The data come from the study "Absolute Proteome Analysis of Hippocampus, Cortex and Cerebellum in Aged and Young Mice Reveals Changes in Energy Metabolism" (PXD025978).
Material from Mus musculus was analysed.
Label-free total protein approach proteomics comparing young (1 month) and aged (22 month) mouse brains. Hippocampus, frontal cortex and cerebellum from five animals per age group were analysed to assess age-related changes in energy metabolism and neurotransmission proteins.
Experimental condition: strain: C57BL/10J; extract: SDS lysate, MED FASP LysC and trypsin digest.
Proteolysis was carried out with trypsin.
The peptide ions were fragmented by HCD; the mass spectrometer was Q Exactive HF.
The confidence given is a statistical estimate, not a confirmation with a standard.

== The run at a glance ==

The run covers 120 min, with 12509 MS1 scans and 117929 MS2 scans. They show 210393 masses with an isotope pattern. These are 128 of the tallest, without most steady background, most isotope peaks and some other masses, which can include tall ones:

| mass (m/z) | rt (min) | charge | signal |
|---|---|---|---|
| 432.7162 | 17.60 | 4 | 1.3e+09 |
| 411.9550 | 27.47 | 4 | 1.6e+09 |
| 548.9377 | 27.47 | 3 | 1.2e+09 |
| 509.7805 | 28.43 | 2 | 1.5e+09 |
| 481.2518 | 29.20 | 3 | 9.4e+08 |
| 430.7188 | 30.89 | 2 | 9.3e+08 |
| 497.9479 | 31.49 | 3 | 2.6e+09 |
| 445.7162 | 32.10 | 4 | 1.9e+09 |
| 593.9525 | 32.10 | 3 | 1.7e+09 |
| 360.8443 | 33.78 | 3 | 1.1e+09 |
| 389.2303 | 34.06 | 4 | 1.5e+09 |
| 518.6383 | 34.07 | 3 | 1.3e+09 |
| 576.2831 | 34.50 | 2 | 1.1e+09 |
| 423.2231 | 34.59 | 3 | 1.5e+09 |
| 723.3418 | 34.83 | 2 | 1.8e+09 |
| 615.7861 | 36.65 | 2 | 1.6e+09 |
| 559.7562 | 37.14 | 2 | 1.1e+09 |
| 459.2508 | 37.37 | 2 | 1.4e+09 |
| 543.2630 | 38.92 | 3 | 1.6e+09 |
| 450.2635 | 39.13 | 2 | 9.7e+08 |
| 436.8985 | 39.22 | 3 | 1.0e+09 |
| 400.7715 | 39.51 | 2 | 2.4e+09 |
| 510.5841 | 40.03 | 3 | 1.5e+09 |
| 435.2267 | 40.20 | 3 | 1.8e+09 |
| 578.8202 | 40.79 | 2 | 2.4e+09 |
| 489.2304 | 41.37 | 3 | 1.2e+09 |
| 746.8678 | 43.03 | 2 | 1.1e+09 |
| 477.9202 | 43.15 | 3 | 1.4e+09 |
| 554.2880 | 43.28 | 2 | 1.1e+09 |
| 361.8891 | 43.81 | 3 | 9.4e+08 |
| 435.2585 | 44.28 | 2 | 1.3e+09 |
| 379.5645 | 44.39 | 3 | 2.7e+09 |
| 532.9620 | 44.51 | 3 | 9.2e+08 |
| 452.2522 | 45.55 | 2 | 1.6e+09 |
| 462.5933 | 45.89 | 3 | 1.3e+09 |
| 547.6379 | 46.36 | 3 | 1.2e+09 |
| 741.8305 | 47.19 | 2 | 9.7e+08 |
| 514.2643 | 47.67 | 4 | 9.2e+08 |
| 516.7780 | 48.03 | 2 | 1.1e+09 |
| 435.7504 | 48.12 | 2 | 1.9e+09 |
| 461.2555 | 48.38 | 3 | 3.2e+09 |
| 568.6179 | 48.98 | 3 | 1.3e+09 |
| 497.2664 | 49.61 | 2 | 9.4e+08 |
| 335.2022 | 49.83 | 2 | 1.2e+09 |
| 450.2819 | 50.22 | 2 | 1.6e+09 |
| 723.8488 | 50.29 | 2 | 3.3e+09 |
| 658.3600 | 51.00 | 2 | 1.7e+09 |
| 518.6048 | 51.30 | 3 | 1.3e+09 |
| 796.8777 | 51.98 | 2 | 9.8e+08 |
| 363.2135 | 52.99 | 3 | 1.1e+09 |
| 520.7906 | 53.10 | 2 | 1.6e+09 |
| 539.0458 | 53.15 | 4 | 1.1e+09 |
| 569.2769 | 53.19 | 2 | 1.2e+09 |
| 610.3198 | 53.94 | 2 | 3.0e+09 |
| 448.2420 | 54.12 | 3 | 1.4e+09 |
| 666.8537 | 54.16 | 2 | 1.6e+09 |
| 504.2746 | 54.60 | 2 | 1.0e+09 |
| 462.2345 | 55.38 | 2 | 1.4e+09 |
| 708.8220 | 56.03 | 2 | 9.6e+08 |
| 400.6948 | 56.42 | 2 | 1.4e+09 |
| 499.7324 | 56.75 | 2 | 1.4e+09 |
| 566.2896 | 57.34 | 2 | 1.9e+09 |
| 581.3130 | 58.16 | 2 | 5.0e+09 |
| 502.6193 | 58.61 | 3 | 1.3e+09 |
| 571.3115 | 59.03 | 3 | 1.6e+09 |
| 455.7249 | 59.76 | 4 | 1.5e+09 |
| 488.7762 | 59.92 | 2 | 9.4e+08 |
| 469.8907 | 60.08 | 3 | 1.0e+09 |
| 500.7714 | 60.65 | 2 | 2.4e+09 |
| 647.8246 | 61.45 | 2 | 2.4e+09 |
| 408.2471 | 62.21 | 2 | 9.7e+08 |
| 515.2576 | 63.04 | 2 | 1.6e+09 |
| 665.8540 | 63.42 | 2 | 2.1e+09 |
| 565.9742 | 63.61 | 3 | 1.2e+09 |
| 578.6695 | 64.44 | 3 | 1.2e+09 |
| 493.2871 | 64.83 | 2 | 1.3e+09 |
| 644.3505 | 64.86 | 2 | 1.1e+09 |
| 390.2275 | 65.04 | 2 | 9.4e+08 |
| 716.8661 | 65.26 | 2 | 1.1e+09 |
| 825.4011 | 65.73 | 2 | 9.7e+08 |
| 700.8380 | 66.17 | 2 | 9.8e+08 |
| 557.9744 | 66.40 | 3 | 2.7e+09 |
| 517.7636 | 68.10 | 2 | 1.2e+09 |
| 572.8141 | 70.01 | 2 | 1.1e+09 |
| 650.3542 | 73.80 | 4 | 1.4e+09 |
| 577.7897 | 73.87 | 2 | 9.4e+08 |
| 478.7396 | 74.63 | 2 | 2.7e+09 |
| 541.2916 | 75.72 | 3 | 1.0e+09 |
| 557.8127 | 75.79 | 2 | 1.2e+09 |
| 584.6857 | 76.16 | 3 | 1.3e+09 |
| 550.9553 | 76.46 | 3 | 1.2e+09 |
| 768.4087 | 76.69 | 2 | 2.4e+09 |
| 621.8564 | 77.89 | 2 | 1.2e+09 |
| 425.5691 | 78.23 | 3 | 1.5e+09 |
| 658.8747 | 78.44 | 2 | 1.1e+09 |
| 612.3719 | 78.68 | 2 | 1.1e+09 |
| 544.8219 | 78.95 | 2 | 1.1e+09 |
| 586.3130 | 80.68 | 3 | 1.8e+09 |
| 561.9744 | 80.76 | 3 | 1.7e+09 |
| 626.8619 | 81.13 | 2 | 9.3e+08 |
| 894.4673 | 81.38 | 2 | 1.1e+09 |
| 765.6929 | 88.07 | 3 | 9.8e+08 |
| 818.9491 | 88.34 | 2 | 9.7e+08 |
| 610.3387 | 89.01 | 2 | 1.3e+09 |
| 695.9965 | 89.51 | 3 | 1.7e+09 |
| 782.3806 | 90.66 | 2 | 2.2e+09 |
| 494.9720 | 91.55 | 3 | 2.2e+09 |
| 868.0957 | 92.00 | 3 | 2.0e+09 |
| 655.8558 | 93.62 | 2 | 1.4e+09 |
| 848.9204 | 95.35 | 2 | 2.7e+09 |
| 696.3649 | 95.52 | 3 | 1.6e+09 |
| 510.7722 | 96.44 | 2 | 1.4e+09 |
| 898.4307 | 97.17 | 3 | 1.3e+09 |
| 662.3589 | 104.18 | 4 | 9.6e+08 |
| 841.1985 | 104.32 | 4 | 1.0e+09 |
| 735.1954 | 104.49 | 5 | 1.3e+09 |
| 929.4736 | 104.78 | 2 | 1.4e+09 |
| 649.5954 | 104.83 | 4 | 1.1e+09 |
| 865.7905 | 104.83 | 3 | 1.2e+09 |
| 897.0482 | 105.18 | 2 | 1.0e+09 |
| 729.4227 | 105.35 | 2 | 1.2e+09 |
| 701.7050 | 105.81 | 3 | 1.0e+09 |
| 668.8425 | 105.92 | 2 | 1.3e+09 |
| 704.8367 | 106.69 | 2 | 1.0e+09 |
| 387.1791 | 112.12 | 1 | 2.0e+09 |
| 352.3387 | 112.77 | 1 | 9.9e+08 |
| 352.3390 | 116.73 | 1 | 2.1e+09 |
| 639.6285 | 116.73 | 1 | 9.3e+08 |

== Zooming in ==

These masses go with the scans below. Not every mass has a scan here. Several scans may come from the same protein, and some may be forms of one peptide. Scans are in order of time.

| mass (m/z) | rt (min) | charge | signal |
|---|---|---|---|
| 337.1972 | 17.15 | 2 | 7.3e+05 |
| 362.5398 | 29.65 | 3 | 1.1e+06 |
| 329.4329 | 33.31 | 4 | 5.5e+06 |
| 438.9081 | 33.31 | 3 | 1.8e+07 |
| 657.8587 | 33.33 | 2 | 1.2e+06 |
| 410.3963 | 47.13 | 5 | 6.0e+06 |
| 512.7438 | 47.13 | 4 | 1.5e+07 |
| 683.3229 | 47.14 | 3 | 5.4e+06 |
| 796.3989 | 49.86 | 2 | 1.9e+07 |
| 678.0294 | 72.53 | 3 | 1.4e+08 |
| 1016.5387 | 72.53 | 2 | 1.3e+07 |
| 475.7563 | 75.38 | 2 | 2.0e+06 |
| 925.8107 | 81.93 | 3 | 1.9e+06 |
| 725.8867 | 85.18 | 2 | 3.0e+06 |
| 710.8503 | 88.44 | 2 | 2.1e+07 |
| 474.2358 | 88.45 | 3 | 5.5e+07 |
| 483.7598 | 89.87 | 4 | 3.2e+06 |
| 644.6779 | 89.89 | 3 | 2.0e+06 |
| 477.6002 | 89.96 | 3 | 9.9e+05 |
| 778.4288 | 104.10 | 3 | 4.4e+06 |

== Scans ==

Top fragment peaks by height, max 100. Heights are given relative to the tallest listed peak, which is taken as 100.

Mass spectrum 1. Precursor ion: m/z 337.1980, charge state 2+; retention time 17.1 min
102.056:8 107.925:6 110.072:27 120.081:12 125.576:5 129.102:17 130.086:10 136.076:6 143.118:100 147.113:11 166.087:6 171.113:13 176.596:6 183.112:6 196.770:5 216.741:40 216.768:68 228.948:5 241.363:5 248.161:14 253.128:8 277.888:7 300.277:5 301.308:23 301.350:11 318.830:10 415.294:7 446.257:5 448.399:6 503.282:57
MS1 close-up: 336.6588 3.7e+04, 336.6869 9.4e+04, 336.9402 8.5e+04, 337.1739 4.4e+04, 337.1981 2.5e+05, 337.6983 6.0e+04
Identified fragments: 147.113 -> y1 +K, 248.161 -> y2 +T, 446.257 -> y4 +PT, 503.282 -> y5 +G, 171.113 -> b2 +GI, 129.102 -> y1-H2O, 130.086 -> y1-NH3, 143.118 -> a2
Putative IDs:
  GIGPTTK (fair, 70%)

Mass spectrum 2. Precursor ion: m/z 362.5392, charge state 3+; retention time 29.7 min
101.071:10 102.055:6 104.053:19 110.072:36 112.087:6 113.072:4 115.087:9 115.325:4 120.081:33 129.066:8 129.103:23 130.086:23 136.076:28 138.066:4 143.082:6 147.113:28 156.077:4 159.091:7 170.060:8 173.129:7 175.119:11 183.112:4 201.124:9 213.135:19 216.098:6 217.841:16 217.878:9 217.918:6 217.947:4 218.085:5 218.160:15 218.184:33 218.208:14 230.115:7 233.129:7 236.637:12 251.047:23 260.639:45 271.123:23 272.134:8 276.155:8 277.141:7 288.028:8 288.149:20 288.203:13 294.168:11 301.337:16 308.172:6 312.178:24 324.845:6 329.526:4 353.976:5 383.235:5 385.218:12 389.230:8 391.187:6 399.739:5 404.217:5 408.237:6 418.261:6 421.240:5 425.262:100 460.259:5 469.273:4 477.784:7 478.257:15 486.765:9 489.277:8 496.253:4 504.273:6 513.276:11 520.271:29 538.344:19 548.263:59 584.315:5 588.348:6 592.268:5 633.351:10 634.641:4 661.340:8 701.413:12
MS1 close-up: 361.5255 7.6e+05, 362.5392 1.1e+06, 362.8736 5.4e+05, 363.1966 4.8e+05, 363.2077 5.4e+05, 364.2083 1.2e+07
Identified fragments: 288.203 -> y2 +RL, 425.262 -> y3 +H, 213.135 -> y3++, 538.344 -> y4 +I, 701.413 -> y5 +Y, 399.739 -> y6++ +P, 477.784 -> y7++ +R, 288.149 -> b2 +MR, 548.263 -> b4 +PY, 661.340 -> b5 +I, 408.237 -> y3-NH3, 469.273 -> y7-NH3++, 271.123 -> b2-NH3, 391.187 -> b6-NH3++, 520.271 -> a4, 633.351 -> a5, 104.053 -> imm(M), 110.072 -> imm(H), 112.087 -> imm(R-NH3), 136.076 -> imm(Y)
Putative IDs:
  MRPYIHRL (firm, 99%)

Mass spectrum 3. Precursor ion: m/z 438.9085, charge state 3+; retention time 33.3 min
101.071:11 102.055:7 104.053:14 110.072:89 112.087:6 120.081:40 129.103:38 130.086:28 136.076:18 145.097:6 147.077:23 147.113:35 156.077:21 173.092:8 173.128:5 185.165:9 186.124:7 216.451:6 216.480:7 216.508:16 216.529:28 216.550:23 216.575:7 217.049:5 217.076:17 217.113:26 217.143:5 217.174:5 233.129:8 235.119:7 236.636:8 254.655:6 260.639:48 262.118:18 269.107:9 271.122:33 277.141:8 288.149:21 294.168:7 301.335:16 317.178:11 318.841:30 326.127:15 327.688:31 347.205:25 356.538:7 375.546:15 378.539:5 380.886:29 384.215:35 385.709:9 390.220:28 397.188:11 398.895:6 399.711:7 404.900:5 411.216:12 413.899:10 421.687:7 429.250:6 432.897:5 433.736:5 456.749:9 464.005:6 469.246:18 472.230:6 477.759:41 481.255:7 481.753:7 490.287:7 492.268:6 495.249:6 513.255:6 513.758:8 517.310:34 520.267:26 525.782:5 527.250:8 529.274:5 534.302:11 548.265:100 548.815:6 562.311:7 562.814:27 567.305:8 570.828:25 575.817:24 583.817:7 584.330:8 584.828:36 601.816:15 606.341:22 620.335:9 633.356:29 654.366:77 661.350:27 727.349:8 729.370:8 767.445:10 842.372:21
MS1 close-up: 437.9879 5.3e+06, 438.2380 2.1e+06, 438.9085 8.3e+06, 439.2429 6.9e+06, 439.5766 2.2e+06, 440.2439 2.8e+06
Against scan 2, the neutral mass is about 229.11 Da heavier. The peaks in common include scan 2's b2, b4 and b5. Shifted by that mass, divided by the ion's charge: scan 2's y2 to 517.310 (y5 here), y3 to 654.366 (y6 here), y3++ to 327.688 (y6++ here), y4 to 767.445 (y7 here).
Identified fragments: 147.077 -> y2 +AG, 517.310 -> y5 +RLT, 654.366 -> y6 +H, 327.688 -> y6++, 767.445 -> y7 +I, 288.149 -> b2 +MR, 548.265 -> b4 +PY, 661.350 -> b5 +I, 399.711 -> b6++ +H, 477.759 -> b7++ +R, 534.302 -> b8++ +L, 584.828 -> b9++ +T, 271.122 -> b2-NH3, 469.246 -> b7-NH3++, 525.782 -> b8-NH3++, 575.817 -> b9-H2O++, 520.267 -> a4, 633.356 -> a5, 104.053 -> imm(M), 110.072 -> imm(H), 112.087 -> imm(R-NH3), 136.076 -> imm(Y)
Putative IDs:
  MRPYIHRLTAG (firm, 99%)

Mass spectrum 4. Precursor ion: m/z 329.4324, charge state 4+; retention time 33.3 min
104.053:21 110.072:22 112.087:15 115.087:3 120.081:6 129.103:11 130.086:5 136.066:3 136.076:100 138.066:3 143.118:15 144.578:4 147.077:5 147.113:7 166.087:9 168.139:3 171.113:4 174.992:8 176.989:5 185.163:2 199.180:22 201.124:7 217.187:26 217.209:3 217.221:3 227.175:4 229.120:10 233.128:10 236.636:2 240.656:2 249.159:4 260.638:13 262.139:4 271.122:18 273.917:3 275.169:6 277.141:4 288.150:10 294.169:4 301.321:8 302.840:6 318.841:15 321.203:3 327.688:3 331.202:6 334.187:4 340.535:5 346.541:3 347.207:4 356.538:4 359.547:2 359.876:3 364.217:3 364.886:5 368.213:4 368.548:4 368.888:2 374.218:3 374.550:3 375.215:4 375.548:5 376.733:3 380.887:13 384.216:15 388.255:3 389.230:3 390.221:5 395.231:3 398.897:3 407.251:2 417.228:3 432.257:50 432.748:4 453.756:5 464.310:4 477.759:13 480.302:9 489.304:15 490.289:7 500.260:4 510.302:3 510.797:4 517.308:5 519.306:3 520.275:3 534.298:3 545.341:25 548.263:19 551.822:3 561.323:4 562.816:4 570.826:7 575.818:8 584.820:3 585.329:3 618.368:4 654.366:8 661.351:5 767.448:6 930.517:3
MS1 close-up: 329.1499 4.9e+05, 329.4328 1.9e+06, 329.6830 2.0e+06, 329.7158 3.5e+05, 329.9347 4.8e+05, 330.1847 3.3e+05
Same neutral mass as scan 3, at another charge and at about the same time. Recurring here: scan 3's b7++, b8++, b9++, y2, y5, y6, y6++ and y7.
Identified fragments: 147.077 -> y2 +AG, 517.308 -> y5 +RLT, 654.366 -> y6 +H, 327.688 -> y6++, 767.448 -> y7 +I, 930.517 -> y8 +Y, 395.231 -> y10+++ +RP, 288.150 -> b2 +MR, 144.578 -> b2++, 548.263 -> b4 +PY, 661.351 -> b5 +I, 477.759 -> b7++ +HR, 318.841 -> b7+++, 534.298 -> b8++ +L, 356.538 -> b8+++, 584.820 -> b9++ +T, 390.221 -> b9+++, 271.122 -> b2-NH3, 136.066 -> b2-NH3++, 575.818 -> b9-H2O++, 407.251 -> internal-IHR, 104.053 -> imm(M), 110.072 -> imm(H), 112.087 -> imm(R-NH3), 136.076 -> imm(Y)
Putative IDs:
  MRPYIHRLTAG (firm, 99%)

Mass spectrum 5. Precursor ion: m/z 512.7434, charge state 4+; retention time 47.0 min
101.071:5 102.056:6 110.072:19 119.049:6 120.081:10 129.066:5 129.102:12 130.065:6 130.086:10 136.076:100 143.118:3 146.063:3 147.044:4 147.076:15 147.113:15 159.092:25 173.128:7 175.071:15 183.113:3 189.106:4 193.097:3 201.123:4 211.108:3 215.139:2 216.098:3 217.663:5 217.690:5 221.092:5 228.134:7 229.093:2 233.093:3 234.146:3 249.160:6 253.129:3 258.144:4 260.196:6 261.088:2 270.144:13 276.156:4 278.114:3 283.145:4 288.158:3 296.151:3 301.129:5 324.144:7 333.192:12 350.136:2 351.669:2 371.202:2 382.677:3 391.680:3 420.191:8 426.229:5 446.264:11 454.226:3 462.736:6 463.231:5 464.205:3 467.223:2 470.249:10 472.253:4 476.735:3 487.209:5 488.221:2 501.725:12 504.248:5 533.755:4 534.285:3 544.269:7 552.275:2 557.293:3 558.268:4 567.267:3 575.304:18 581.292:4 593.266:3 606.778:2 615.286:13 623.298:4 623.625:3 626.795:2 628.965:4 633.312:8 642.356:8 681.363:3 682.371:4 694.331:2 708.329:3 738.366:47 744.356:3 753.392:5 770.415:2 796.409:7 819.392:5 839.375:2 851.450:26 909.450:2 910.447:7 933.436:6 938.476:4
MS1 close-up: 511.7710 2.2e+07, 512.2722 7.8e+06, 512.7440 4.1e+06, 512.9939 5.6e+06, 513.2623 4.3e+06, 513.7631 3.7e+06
Identified fragments: 147.113 -> y1 +K, 333.192 -> y2 +W, 470.249 -> y3 +H, 633.312 -> y4 +Y, 819.392 -> y5 +W, 933.436 -> y6 +N, 467.223 -> y6++, 552.275 -> y8++ +GI, 628.965 -> y15+++, 221.092 -> b2 +YG, 350.136 -> b3 +E, 593.266 -> b5 +SR, 501.725 -> b9++, 558.268 -> b10++ +I, 615.286 -> b11++ +N, 708.329 -> b12++ +W, 129.102 -> y1-H2O, 130.086 -> y1-NH3, 464.205 -> b8-H2O++, 606.778 -> b11-NH3++, 193.097 -> a2, 487.209 -> internal-WYH, 101.071 -> imm(Q), 102.056 -> imm(E), 110.072 -> imm(H), 136.076 -> imm(Y), 159.092 -> imm(W)
Putative IDs:
  YGESRHSQGINWYHWK (firm, 99%)

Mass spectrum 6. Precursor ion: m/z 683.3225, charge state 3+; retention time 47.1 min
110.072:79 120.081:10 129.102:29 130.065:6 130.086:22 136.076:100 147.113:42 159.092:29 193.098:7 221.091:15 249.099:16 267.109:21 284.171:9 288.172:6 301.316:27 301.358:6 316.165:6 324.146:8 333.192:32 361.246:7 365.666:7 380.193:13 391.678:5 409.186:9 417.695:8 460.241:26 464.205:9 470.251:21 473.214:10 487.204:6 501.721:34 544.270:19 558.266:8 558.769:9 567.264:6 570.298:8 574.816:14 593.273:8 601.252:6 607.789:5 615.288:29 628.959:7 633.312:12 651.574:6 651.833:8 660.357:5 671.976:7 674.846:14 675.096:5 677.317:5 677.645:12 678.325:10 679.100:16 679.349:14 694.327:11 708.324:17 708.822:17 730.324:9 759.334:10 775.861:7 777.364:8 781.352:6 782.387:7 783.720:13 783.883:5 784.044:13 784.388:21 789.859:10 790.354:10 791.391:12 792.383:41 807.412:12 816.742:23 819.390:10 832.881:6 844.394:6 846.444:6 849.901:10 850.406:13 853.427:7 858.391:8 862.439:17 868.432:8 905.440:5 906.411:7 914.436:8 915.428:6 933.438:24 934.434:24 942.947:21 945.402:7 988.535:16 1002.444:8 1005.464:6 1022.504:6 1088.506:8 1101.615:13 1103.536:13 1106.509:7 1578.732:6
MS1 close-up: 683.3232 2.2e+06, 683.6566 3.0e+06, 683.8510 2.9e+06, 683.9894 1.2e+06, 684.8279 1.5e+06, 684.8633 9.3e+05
Same neutral mass as scan 5, in a different charge state and at about the same time. Recurring here: scan 5's b11++, b12++, y1, y2, y3, y4, y5 and y6.
Identified fragments: 147.113 -> y1 +K, 333.192 -> y2 +W, 470.251 -> y3 +H, 633.312 -> y4 +Y, 819.390 -> y5 +W, 933.438 -> y6 +N, 1103.536 -> y8 +GI, 849.901 -> y13++, 914.436 -> y14++ +E, 942.947 -> y15++ +G, 221.091 -> b2 +YG, 593.273 -> b5 +ESR, 730.324 -> b6 +H, 365.666 -> b6++, 409.186 -> b7++ +S, 945.402 -> b8 +Q, 473.214 -> b8++, 1002.444 -> b9 +G, 501.721 -> b9++, 558.266 -> b10++ +I, 615.288 -> b11++ +N, 708.324 -> b12++ +W, 1578.732 -> b13 +Y, 789.859 -> b13++, 858.391 -> b14++ +H, 129.102 -> y1-H2O, 130.086 -> y1-NH3, 316.165 -> y2-NH3, 607.789 -> y9-NH3++, 905.440 -> y14-H2O++, 934.434 -> y15-NH3++, 464.205 -> b8-H2O++, 781.352 -> b13-NH3++, 193.098 -> a2, 677.317 -> precursor-H2O+++, 677.645 -> precursor-NH3+++, 324.146 -> internal-HW, 601.252 -> internal-NWYH, 110.072 -> imm(H), 136.076 -> imm(Y), 159.092 -> imm(W), 558.769 -> b10++ isotope, 708.822 -> b12++ isotope, 790.354 -> b13++ isotope, 850.406 -> y13++ isotope
Putative IDs:
  YGESRHSQGINWYHWK (firm, 99%)

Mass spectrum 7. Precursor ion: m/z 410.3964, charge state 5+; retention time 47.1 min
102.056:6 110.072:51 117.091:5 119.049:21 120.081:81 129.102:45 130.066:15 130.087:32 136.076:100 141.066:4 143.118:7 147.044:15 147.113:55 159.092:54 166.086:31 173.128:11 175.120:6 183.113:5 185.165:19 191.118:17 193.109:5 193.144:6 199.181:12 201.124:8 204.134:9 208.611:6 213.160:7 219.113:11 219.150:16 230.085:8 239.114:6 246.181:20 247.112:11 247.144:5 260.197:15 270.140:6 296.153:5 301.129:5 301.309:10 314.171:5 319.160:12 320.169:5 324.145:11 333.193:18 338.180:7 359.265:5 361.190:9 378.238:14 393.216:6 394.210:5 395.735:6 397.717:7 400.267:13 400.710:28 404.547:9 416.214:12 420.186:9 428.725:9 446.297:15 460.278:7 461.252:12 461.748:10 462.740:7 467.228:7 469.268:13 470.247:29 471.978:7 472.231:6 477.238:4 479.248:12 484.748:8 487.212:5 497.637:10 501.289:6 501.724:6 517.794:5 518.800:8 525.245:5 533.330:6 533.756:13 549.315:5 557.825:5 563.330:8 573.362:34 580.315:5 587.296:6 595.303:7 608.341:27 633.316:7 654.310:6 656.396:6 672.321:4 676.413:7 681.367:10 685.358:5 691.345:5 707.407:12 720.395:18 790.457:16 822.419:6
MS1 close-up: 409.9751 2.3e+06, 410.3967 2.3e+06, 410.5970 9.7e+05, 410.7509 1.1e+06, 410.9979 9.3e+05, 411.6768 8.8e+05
Same neutral mass as scan 6, in a different charge state and at about the same time. Recurring here: scan 6's b9++, y1, y2, y3 and y4.
Identified fragments: 147.113 -> y1 +K, 333.193 -> y2 +W, 470.247 -> y3 +H, 633.316 -> y4 +Y, 501.724 -> b9++, 129.102 -> y1-H2O, 130.087 -> y1-NH3, 487.212 -> internal-WYH, 102.056 -> imm(E), 110.072 -> imm(H), 136.076 -> imm(Y), 159.092 -> imm(W)
Putative IDs:
  YGESRHSQGINWYHWK (good, 90%)

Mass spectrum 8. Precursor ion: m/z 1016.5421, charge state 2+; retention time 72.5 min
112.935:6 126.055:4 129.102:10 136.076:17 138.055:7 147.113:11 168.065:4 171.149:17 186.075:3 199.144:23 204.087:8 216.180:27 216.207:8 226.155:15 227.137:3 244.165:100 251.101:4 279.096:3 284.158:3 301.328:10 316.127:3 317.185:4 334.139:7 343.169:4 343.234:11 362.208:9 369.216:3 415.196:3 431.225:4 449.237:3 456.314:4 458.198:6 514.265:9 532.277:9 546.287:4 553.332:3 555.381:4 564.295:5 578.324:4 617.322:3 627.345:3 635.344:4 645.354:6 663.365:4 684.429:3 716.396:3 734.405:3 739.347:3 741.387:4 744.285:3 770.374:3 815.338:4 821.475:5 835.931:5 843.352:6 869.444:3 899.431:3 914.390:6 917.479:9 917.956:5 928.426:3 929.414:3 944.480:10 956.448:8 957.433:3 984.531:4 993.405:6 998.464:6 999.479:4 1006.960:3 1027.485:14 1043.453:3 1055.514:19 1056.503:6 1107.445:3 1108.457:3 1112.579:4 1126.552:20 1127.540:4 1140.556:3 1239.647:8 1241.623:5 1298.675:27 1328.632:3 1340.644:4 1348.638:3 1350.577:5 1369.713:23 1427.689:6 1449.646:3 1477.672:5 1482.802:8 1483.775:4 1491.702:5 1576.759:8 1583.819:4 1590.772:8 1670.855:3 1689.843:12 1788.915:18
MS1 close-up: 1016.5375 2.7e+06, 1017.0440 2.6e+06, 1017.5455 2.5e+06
Identified fragments: 147.113 -> y1 +K, 244.165 -> y2 +P, 343.234 -> y3 +V, 456.314 -> y4 +L, 555.381 -> y5 +V, 684.429 -> y6 +E, 821.475 -> y7 +H, 1298.675 -> y11, 1369.713 -> y12 +A, 1482.802 -> y13 +L, 1583.819 -> y14 +T, 1670.855 -> y15 +S, 835.931 -> y15++, 917.479 -> y16++ +Y, 199.144 -> b2 +VV, 362.208 -> b3 +Y, 449.237 -> b4 +S, 663.365 -> b6 +TL, 734.405 -> b7 +A, 1348.638 -> b12, 1477.672 -> b13 +E, 739.347 -> b13++, 1576.759 -> b14 +V, 1689.843 -> b15 +L, 1788.915 -> b16 +V, 129.102 -> y1-H2O, 226.155 -> y2-H2O, 227.137 -> y2-NH3, 431.225 -> b4-H2O, 532.277 -> b5-H2O, 645.354 -> b6-H2O, 716.396 -> b7-H2O, 171.149 -> a2, 251.101 -> internal-YS, 136.076 -> imm(Y)
Putative IDs:
  VVYSTLAGEQYHEVLVPK (firm, 99%)

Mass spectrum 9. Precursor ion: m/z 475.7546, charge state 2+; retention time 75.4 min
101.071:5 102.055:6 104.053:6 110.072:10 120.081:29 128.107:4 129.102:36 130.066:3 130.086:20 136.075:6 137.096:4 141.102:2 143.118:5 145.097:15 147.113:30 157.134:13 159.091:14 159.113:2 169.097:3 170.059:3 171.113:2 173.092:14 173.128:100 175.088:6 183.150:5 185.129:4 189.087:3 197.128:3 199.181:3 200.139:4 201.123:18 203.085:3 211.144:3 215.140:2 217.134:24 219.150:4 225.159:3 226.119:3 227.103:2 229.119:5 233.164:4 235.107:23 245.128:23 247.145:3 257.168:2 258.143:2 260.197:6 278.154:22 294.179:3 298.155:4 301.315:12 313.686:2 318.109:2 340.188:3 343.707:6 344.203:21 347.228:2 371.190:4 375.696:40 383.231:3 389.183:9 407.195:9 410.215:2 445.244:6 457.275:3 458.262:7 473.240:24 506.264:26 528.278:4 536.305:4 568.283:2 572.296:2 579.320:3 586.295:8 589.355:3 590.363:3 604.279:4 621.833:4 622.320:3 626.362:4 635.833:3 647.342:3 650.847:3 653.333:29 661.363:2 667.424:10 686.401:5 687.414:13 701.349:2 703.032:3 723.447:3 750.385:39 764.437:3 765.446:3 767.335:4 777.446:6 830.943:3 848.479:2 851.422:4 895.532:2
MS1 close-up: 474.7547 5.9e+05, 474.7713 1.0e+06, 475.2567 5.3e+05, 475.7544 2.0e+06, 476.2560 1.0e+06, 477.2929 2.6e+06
Identified fragments: 147.113 -> y1 +K, 278.154 -> y2 +M, 407.195 -> y3 +E, 506.264 -> y4 +V, 653.333 -> y5 +F, 750.385 -> y6 +P, 375.696 -> y6++, 201.123 -> b2 +SI, 445.244 -> b4 +PF, 129.102 -> y1-H2O, 130.086 -> y1-NH3, 389.183 -> y3-H2O, 173.128 -> a2, 183.150 -> internal-IP-CO, 211.144 -> internal-IP, 217.134 -> internal-PF-CO, 219.150 -> internal-FV-CO, 229.119 -> internal-VE, 245.128 -> internal-PF, 247.145 -> internal-FV, 473.240 -> internal-PFVE, 604.279 -> internal-PFVEM, 102.055 -> imm(E), 104.053 -> imm(M), 120.081 -> imm(F)
Putative IDs:
  SIPFVEMK (firm, 99%)

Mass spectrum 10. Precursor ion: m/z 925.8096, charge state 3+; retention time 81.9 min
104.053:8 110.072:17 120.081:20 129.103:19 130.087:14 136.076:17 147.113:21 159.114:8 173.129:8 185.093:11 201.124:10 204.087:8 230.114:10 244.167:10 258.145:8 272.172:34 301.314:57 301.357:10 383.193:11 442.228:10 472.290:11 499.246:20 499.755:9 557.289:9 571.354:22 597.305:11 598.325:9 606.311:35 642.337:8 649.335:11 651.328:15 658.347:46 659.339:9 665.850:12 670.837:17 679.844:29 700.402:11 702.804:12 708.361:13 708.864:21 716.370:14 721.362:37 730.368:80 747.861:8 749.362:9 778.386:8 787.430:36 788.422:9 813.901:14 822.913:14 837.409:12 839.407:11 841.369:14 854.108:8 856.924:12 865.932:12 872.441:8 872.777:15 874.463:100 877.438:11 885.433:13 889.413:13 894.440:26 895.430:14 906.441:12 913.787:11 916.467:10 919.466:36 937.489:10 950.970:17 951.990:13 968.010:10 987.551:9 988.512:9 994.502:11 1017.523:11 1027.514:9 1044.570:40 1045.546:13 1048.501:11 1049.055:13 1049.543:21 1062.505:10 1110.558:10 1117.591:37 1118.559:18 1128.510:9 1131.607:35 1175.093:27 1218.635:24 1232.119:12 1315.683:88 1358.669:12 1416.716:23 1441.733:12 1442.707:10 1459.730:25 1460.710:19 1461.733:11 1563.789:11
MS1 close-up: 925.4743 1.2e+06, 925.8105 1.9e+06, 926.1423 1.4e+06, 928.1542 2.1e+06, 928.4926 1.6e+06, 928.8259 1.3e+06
Identified fragments: 272.172 -> y2 +PR, 472.290 -> y4 +TV, 571.354 -> y5 +V, 700.402 -> y6 +E, 787.430 -> y7 +S, 874.463 -> y8 +S, 987.551 -> y9 +I, 1044.570 -> y10 +G, 1131.607 -> y11 +S, 1218.635 -> y12 +S, 1315.683 -> y13 +P, 658.347 -> y13++, 1416.716 -> y14 +T, 708.864 -> y14++, 1563.789 -> y15 +F, 1049.055 -> y19++, 1117.591 -> y20++ +H, 1175.093 -> y21++ +D, 841.369 -> b8, 499.246 -> b9++ +R, 1110.558 -> b10 +I, 606.311 -> b11++ +T, 1358.669 -> b12 +F, 679.844 -> b12++, 1459.730 -> b13 +T, 730.368 -> b13++, 865.932 -> b16++ +PSS, 894.440 -> b17++ +G, 950.970 -> b18++ +I, 994.502 -> b19++ +S, 557.289 -> y11-H2O++, 649.335 -> y13-H2O++, 597.305 -> b11-H2O++, 670.837 -> b12-H2O++, 1441.733 -> b13-H2O, 1442.707 -> b13-NH3, 721.362 -> b13-H2O++, 813.901 -> b15-NH3++, 856.924 -> b16-H2O++, 885.433 -> b17-H2O++, 919.466 -> precursor-H2O+++, 173.129 -> internal-IS-CO, 185.093 -> internal-PS, 201.124 -> internal-IS, 258.145 -> internal-SGI, 383.193 -> internal-GPID, 442.228 -> internal-PSSGI, 110.072 -> imm(H), 120.081 -> imm(F), 136.076 -> imm(Y)
Putative IDs:
  ASGPIDHYRITFTPSSGISSEVTVPR selected as M+1 (firm, 99%)

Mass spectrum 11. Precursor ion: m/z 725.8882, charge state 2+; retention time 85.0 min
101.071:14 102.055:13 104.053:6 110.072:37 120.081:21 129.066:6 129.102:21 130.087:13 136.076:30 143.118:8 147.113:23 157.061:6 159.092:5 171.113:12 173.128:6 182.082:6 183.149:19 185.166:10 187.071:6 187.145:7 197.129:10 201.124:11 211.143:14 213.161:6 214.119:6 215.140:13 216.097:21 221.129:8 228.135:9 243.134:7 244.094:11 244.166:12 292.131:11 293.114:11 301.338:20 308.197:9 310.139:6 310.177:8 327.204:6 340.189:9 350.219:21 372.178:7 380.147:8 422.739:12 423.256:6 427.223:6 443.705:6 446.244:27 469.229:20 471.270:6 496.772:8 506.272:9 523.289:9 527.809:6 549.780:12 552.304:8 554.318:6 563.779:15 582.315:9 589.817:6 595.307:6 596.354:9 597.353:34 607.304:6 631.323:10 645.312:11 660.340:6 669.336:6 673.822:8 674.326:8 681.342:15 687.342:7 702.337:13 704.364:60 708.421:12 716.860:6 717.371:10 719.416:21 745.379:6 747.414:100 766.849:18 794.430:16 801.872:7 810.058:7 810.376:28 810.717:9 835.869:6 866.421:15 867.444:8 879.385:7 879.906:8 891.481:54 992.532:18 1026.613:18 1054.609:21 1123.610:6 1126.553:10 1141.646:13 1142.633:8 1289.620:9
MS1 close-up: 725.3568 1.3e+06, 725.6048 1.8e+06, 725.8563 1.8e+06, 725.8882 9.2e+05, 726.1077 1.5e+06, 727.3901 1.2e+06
Identified fragments: 182.082 -> y1 +Y, 310.139 -> y2 +Q, 607.304 -> y5 +PLS, 704.364 -> y6 +P, 506.272 -> b4, 747.414 -> b6 +LQ, 422.739 -> b7++ +P, 471.270 -> b8++ +P, 1054.609 -> b9 +L, 527.809 -> b9++, 1141.646 -> b10 +S, 292.131 -> y2-H2O, 293.114 -> y2-NH3, 380.147 -> y3-NH3, 687.342 -> y6-NH3, 1123.610 -> b10-H2O, 1026.613 -> a9, 717.371 -> precursor-NH3++, 308.197 -> internal-PPL, 523.289 -> internal-PPLSQ, 101.071 -> imm(Q), 120.081 -> imm(F), 136.076 -> imm(Y)
Putative IDs:
  TTFRLQPPLSQY (firm, 99%)

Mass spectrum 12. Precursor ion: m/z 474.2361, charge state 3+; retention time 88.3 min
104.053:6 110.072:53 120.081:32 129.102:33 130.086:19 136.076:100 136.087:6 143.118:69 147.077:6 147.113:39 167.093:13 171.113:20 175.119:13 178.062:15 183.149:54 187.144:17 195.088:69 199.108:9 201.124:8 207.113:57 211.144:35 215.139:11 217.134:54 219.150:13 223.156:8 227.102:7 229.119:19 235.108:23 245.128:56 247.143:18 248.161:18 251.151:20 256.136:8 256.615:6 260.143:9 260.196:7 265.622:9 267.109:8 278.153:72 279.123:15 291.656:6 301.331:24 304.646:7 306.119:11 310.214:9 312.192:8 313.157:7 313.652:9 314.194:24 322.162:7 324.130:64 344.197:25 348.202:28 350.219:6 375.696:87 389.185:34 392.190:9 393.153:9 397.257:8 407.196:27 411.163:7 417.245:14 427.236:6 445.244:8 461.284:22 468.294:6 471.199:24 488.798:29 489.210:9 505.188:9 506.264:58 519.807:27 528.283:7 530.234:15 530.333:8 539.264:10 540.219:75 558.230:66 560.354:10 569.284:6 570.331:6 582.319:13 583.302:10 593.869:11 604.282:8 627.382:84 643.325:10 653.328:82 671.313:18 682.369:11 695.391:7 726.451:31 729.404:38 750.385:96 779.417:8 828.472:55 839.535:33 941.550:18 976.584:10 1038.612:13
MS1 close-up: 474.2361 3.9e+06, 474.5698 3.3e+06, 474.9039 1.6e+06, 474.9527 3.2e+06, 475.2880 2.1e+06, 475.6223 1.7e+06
Against scan 9, the neutral mass is about 470.19 Da heavier. Recurring here: scan 9's y1, y2, y3, y4, y5, y6 and y6++. Moved by the same mass: that scan's b2 to 671.313 (b6 here).
Identified fragments: 147.113 -> y1 +K, 278.153 -> y2 +M, 407.196 -> y3 +E, 506.264 -> y4 +V, 653.328 -> y5 +F, 750.385 -> y6 +P, 375.696 -> y6++, 195.088 -> b2 +GH, 324.130 -> b3 +E, 471.199 -> b4 +F, 558.230 -> b5 +S, 671.313 -> b6 +I, 129.102 -> y1-H2O, 130.086 -> y1-NH3, 260.143 -> y2-H2O, 389.185 -> y3-H2O, 306.119 -> b3-H2O, 540.219 -> b5-H2O, 167.093 -> a2, 530.234 -> a5, 344.197 -> internal-PFV, 604.282 -> internal-PFVEM, 104.053 -> imm(M), 110.072 -> imm(H), 120.081 -> imm(F)
Putative IDs:
  GHEFSIPFVEMK (firm, 99%)
Looks chimeric with: YAPLHLVPLIER [z=3] - 175.119 -> y1, 235.108 -> b2, 417.245 -> y3, 445.244 -> b4, 530.333 -> y4, 627.382 -> y5, 695.391 -> b6, 726.451 -> y6, 839.535 -> y7

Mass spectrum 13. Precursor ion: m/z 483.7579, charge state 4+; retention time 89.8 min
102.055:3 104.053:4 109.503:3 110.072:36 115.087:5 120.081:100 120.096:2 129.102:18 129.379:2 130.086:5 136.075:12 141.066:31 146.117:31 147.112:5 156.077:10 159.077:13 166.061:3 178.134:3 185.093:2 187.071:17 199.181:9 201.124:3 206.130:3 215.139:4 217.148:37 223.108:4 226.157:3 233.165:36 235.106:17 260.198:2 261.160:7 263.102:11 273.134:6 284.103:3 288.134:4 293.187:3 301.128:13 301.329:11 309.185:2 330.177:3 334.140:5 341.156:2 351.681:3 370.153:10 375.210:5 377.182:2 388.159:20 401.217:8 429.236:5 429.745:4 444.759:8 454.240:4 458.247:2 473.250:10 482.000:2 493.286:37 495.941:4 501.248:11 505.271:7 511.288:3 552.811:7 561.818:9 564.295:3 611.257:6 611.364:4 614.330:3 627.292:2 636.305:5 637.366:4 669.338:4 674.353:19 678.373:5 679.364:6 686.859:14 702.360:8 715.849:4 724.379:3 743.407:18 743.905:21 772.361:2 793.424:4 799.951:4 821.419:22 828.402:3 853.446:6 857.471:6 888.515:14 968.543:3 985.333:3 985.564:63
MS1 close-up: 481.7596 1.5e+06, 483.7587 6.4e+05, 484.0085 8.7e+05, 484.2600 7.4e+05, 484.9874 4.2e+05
Identified fragments: 147.112 -> y1 +K, 375.210 -> y3 +PM, 678.373 -> y5 +FR, 888.515 -> y7 +PI, 444.759 -> y7++, 985.564 -> y8 +P, 493.286 -> y8++, 561.818 -> y9++ +H, 429.236 -> y10+++ +Y, 686.859 -> y11++ +S, 458.247 -> y11+++, 743.407 -> y12++ +L, 495.941 -> y12+++, 799.951 -> y13++ +I, 187.071 -> b2 +AD, 334.140 -> b3 +F, 129.102 -> y1-H2O, 130.086 -> y1-NH3, 968.543 -> y8-NH3, 159.077 -> a2, 201.124 -> internal-LS, 233.165 -> internal-FI-CO, 235.106 -> internal-DF-CO, 261.160 -> internal-FI, 263.102 -> internal-DF, 273.134 -> internal-YH-CO, 301.128 -> internal-YH, 370.153 -> internal-SYH-H2O, 388.159 -> internal-SYH, 501.248 -> internal-LSYH, 611.364 -> internal-PPIFR, 104.053 -> imm(M), 110.072 -> imm(H), 120.081 -> imm(F), 136.075 -> imm(Y), 743.905 -> y12++ isotope
Putative IDs:
  ADFILSYHPPIFRPMK (good, 90%)

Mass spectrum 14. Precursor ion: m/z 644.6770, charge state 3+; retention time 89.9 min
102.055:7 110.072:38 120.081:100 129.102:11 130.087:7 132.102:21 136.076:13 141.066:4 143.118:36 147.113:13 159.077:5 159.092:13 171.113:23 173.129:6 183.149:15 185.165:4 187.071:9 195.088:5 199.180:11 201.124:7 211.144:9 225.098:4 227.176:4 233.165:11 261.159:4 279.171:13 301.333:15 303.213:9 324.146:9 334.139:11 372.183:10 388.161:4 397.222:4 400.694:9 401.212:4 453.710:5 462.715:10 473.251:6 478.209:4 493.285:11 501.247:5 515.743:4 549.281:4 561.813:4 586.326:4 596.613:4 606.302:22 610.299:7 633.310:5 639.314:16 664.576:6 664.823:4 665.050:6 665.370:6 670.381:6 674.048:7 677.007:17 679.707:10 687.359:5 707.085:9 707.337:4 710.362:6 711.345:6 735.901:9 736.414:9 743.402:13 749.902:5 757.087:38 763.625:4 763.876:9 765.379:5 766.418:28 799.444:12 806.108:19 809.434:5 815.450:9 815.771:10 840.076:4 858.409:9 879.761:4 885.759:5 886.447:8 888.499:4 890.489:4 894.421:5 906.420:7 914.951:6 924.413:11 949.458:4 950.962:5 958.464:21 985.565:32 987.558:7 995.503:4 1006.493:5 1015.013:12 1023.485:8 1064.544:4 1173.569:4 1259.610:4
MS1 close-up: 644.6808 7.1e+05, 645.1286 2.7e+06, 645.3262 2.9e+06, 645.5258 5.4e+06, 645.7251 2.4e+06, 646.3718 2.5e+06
Same neutral mass as scan 13, in a different charge state and at about the same time. The peaks in common include that scan's b2, b3, y1, y7, y8, y8++, y9++ and y12++.
Identified fragments: 147.113 -> y1 +K, 888.499 -> y7, 985.565 -> y8 +P, 493.285 -> y8++, 561.813 -> y9++ +H, 743.402 -> y12++ +LSY, 187.071 -> b2 +AD, 334.139 -> b3 +F, 129.102 -> y1-H2O, 130.087 -> y1-NH3, 159.077 -> a2, 388.161 -> internal-SYH, 501.247 -> internal-LSYH, 110.072 -> imm(H), 120.081 -> imm(F), 136.076 -> imm(Y)
Putative IDs:
  ADFILSYHPPIFRPMK (good, 90%)

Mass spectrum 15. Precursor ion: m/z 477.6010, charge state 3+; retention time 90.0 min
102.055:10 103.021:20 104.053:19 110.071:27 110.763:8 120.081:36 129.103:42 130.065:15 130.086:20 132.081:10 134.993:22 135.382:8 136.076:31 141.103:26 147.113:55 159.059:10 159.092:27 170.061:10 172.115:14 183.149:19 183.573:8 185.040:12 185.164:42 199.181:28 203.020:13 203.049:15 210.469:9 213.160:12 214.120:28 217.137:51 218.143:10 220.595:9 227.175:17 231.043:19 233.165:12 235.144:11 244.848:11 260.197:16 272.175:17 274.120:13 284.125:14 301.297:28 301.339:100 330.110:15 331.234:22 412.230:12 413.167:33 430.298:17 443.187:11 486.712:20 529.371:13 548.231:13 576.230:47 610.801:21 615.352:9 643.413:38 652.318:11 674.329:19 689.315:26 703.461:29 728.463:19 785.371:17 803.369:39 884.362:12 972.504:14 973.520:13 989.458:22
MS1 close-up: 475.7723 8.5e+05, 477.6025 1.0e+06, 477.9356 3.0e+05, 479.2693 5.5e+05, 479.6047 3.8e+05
Identified fragments: 147.113 -> y1 +K, 260.197 -> y2 +L, 331.234 -> y3 +A, 430.298 -> y4 +V, 529.371 -> y5 +V, 643.413 -> y6 +N, 284.125 -> b3 +PGE, 413.167 -> b4 +E, 576.230 -> b5 +Y, 689.315 -> b6 +I, 129.103 -> y1-H2O, 130.086 -> y1-NH3, 548.231 -> a5, 102.055 -> imm(E), 136.076 -> imm(Y)
Putative IDs:
  PGEEYIVNVVALK (firm, 99%)

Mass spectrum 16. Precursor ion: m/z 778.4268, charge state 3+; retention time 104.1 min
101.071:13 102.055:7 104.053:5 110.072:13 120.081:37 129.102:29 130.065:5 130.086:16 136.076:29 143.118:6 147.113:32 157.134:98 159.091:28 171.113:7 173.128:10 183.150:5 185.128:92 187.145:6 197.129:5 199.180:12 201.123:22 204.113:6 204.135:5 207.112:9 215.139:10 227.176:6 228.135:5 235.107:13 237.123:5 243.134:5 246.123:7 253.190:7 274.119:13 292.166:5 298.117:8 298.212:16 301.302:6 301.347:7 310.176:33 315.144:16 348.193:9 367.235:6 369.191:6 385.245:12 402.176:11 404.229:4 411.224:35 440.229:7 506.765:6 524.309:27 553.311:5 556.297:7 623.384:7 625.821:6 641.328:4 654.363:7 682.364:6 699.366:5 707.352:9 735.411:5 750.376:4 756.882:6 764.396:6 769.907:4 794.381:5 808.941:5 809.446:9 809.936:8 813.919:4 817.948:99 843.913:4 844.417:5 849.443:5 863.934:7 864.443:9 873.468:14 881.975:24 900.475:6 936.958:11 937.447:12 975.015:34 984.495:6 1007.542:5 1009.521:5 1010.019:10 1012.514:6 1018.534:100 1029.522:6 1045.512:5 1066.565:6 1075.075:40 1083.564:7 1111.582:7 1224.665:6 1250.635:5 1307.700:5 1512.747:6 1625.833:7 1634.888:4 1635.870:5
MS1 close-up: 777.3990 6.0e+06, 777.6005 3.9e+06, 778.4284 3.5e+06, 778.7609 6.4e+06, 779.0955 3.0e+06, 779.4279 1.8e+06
Identified fragments: 147.113 -> y1 +K, 310.176 -> y2 +Y, 411.224 -> y3 +T, 524.309 -> y4 +L, 900.475 -> y7 +NYV, 1029.522 -> y8 +E, 1634.888 -> y14, 817.948 -> y14++, 881.975 -> y15++ +Q, 975.015 -> y16++ +W, 1018.534 -> y17++ +S, 1075.075 -> y18++ +I, 185.128 -> b2 +AL, 298.212 -> b3 +I, 385.245 -> b4 +S, 129.102 -> y1-H2O, 130.086 -> y1-NH3, 292.166 -> y2-H2O, 808.941 -> y14-H2O++, 873.468 -> y15-NH3++, 1009.521 -> y17-H2O++, 1010.019 -> y17-NH3++, 1066.565 -> y18-NH3++, 367.235 -> b4-H2O, 553.311 -> b5-H2O, 157.134 -> a2, 173.128 -> internal-IS-CO, 187.145 -> internal-LT-CO, 197.129 -> internal-LT-H2O, 199.180 -> internal-LI-CO, 201.123 -> internal-IS, 215.139 -> internal-LT, 227.176 -> internal-LI, 243.134 -> internal-IE, 246.123 -> internal-SW-CO, 274.119 -> internal-SW, 315.144 -> internal-WQ, 402.176 -> internal-SWQ, 101.071 -> imm(Q), 102.055 -> imm(E), 136.076 -> imm(Y), 159.091 -> imm(W), 809.446 -> y14-H2O++ isotope
Putative IDs:
  ALISWQPPRAAIENYVLTYK (firm, 99%)

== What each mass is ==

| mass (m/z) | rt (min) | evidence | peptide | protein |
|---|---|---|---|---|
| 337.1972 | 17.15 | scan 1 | GIGPTTK (uncertain) | Tnr, if the peptide is right |
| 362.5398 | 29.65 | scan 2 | MRPYIHRL | Tnr |
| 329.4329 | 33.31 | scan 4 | MRPYIHRLTAG | Tnr |
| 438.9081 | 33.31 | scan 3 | MRPYIHRLTAG | Tnr |
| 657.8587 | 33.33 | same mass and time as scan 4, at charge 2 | MRPYIHRLTAG | Tnr |
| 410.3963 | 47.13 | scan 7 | YGESRHSQGINWYHWK | Tnr |
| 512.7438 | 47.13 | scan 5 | YGESRHSQGINWYHWK | Tnr |
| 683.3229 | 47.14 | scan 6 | YGESRHSQGINWYHWK | Tnr |
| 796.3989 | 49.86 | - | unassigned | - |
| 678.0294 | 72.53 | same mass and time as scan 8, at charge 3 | VVYSTLAGEQYHEVLVPK | Tnr |
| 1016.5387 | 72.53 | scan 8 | VVYSTLAGEQYHEVLVPK | Tnr |
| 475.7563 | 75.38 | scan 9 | SIPFVEMK | Tnr |
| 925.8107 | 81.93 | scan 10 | ASGPIDHYRITFTPSSGISSEVTVPR selected as M+1 | Tnr |
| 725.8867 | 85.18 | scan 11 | TTFRLQPPLSQY | Tnr |
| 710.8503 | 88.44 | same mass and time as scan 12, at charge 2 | GHEFSIPFVEMK | Tnr |
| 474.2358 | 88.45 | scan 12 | GHEFSIPFVEMK | Tnr |
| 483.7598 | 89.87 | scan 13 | ADFILSYHPPIFRPMK | Nif3l1 |
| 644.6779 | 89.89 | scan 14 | ADFILSYHPPIFRPMK | Nif3l1 |
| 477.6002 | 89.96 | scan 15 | PGEEYIVNVVALK | Tnr |
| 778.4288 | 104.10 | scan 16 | ALISWQPPRAAIENYVLTYK | Tnr |

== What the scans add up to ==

- Scans 2, 3, 4, 5, 6, 7, 8, 9, 10, 11, 12, 15 and 16: 10 peptides of Tenascin-R (Tnr, Q8BYI9). These scans cover residues 476-488, 548-559, 626-643, 709-734, 1057-1076 and 1312-1350 of its 1358 residues. Scan 1 may belong here too.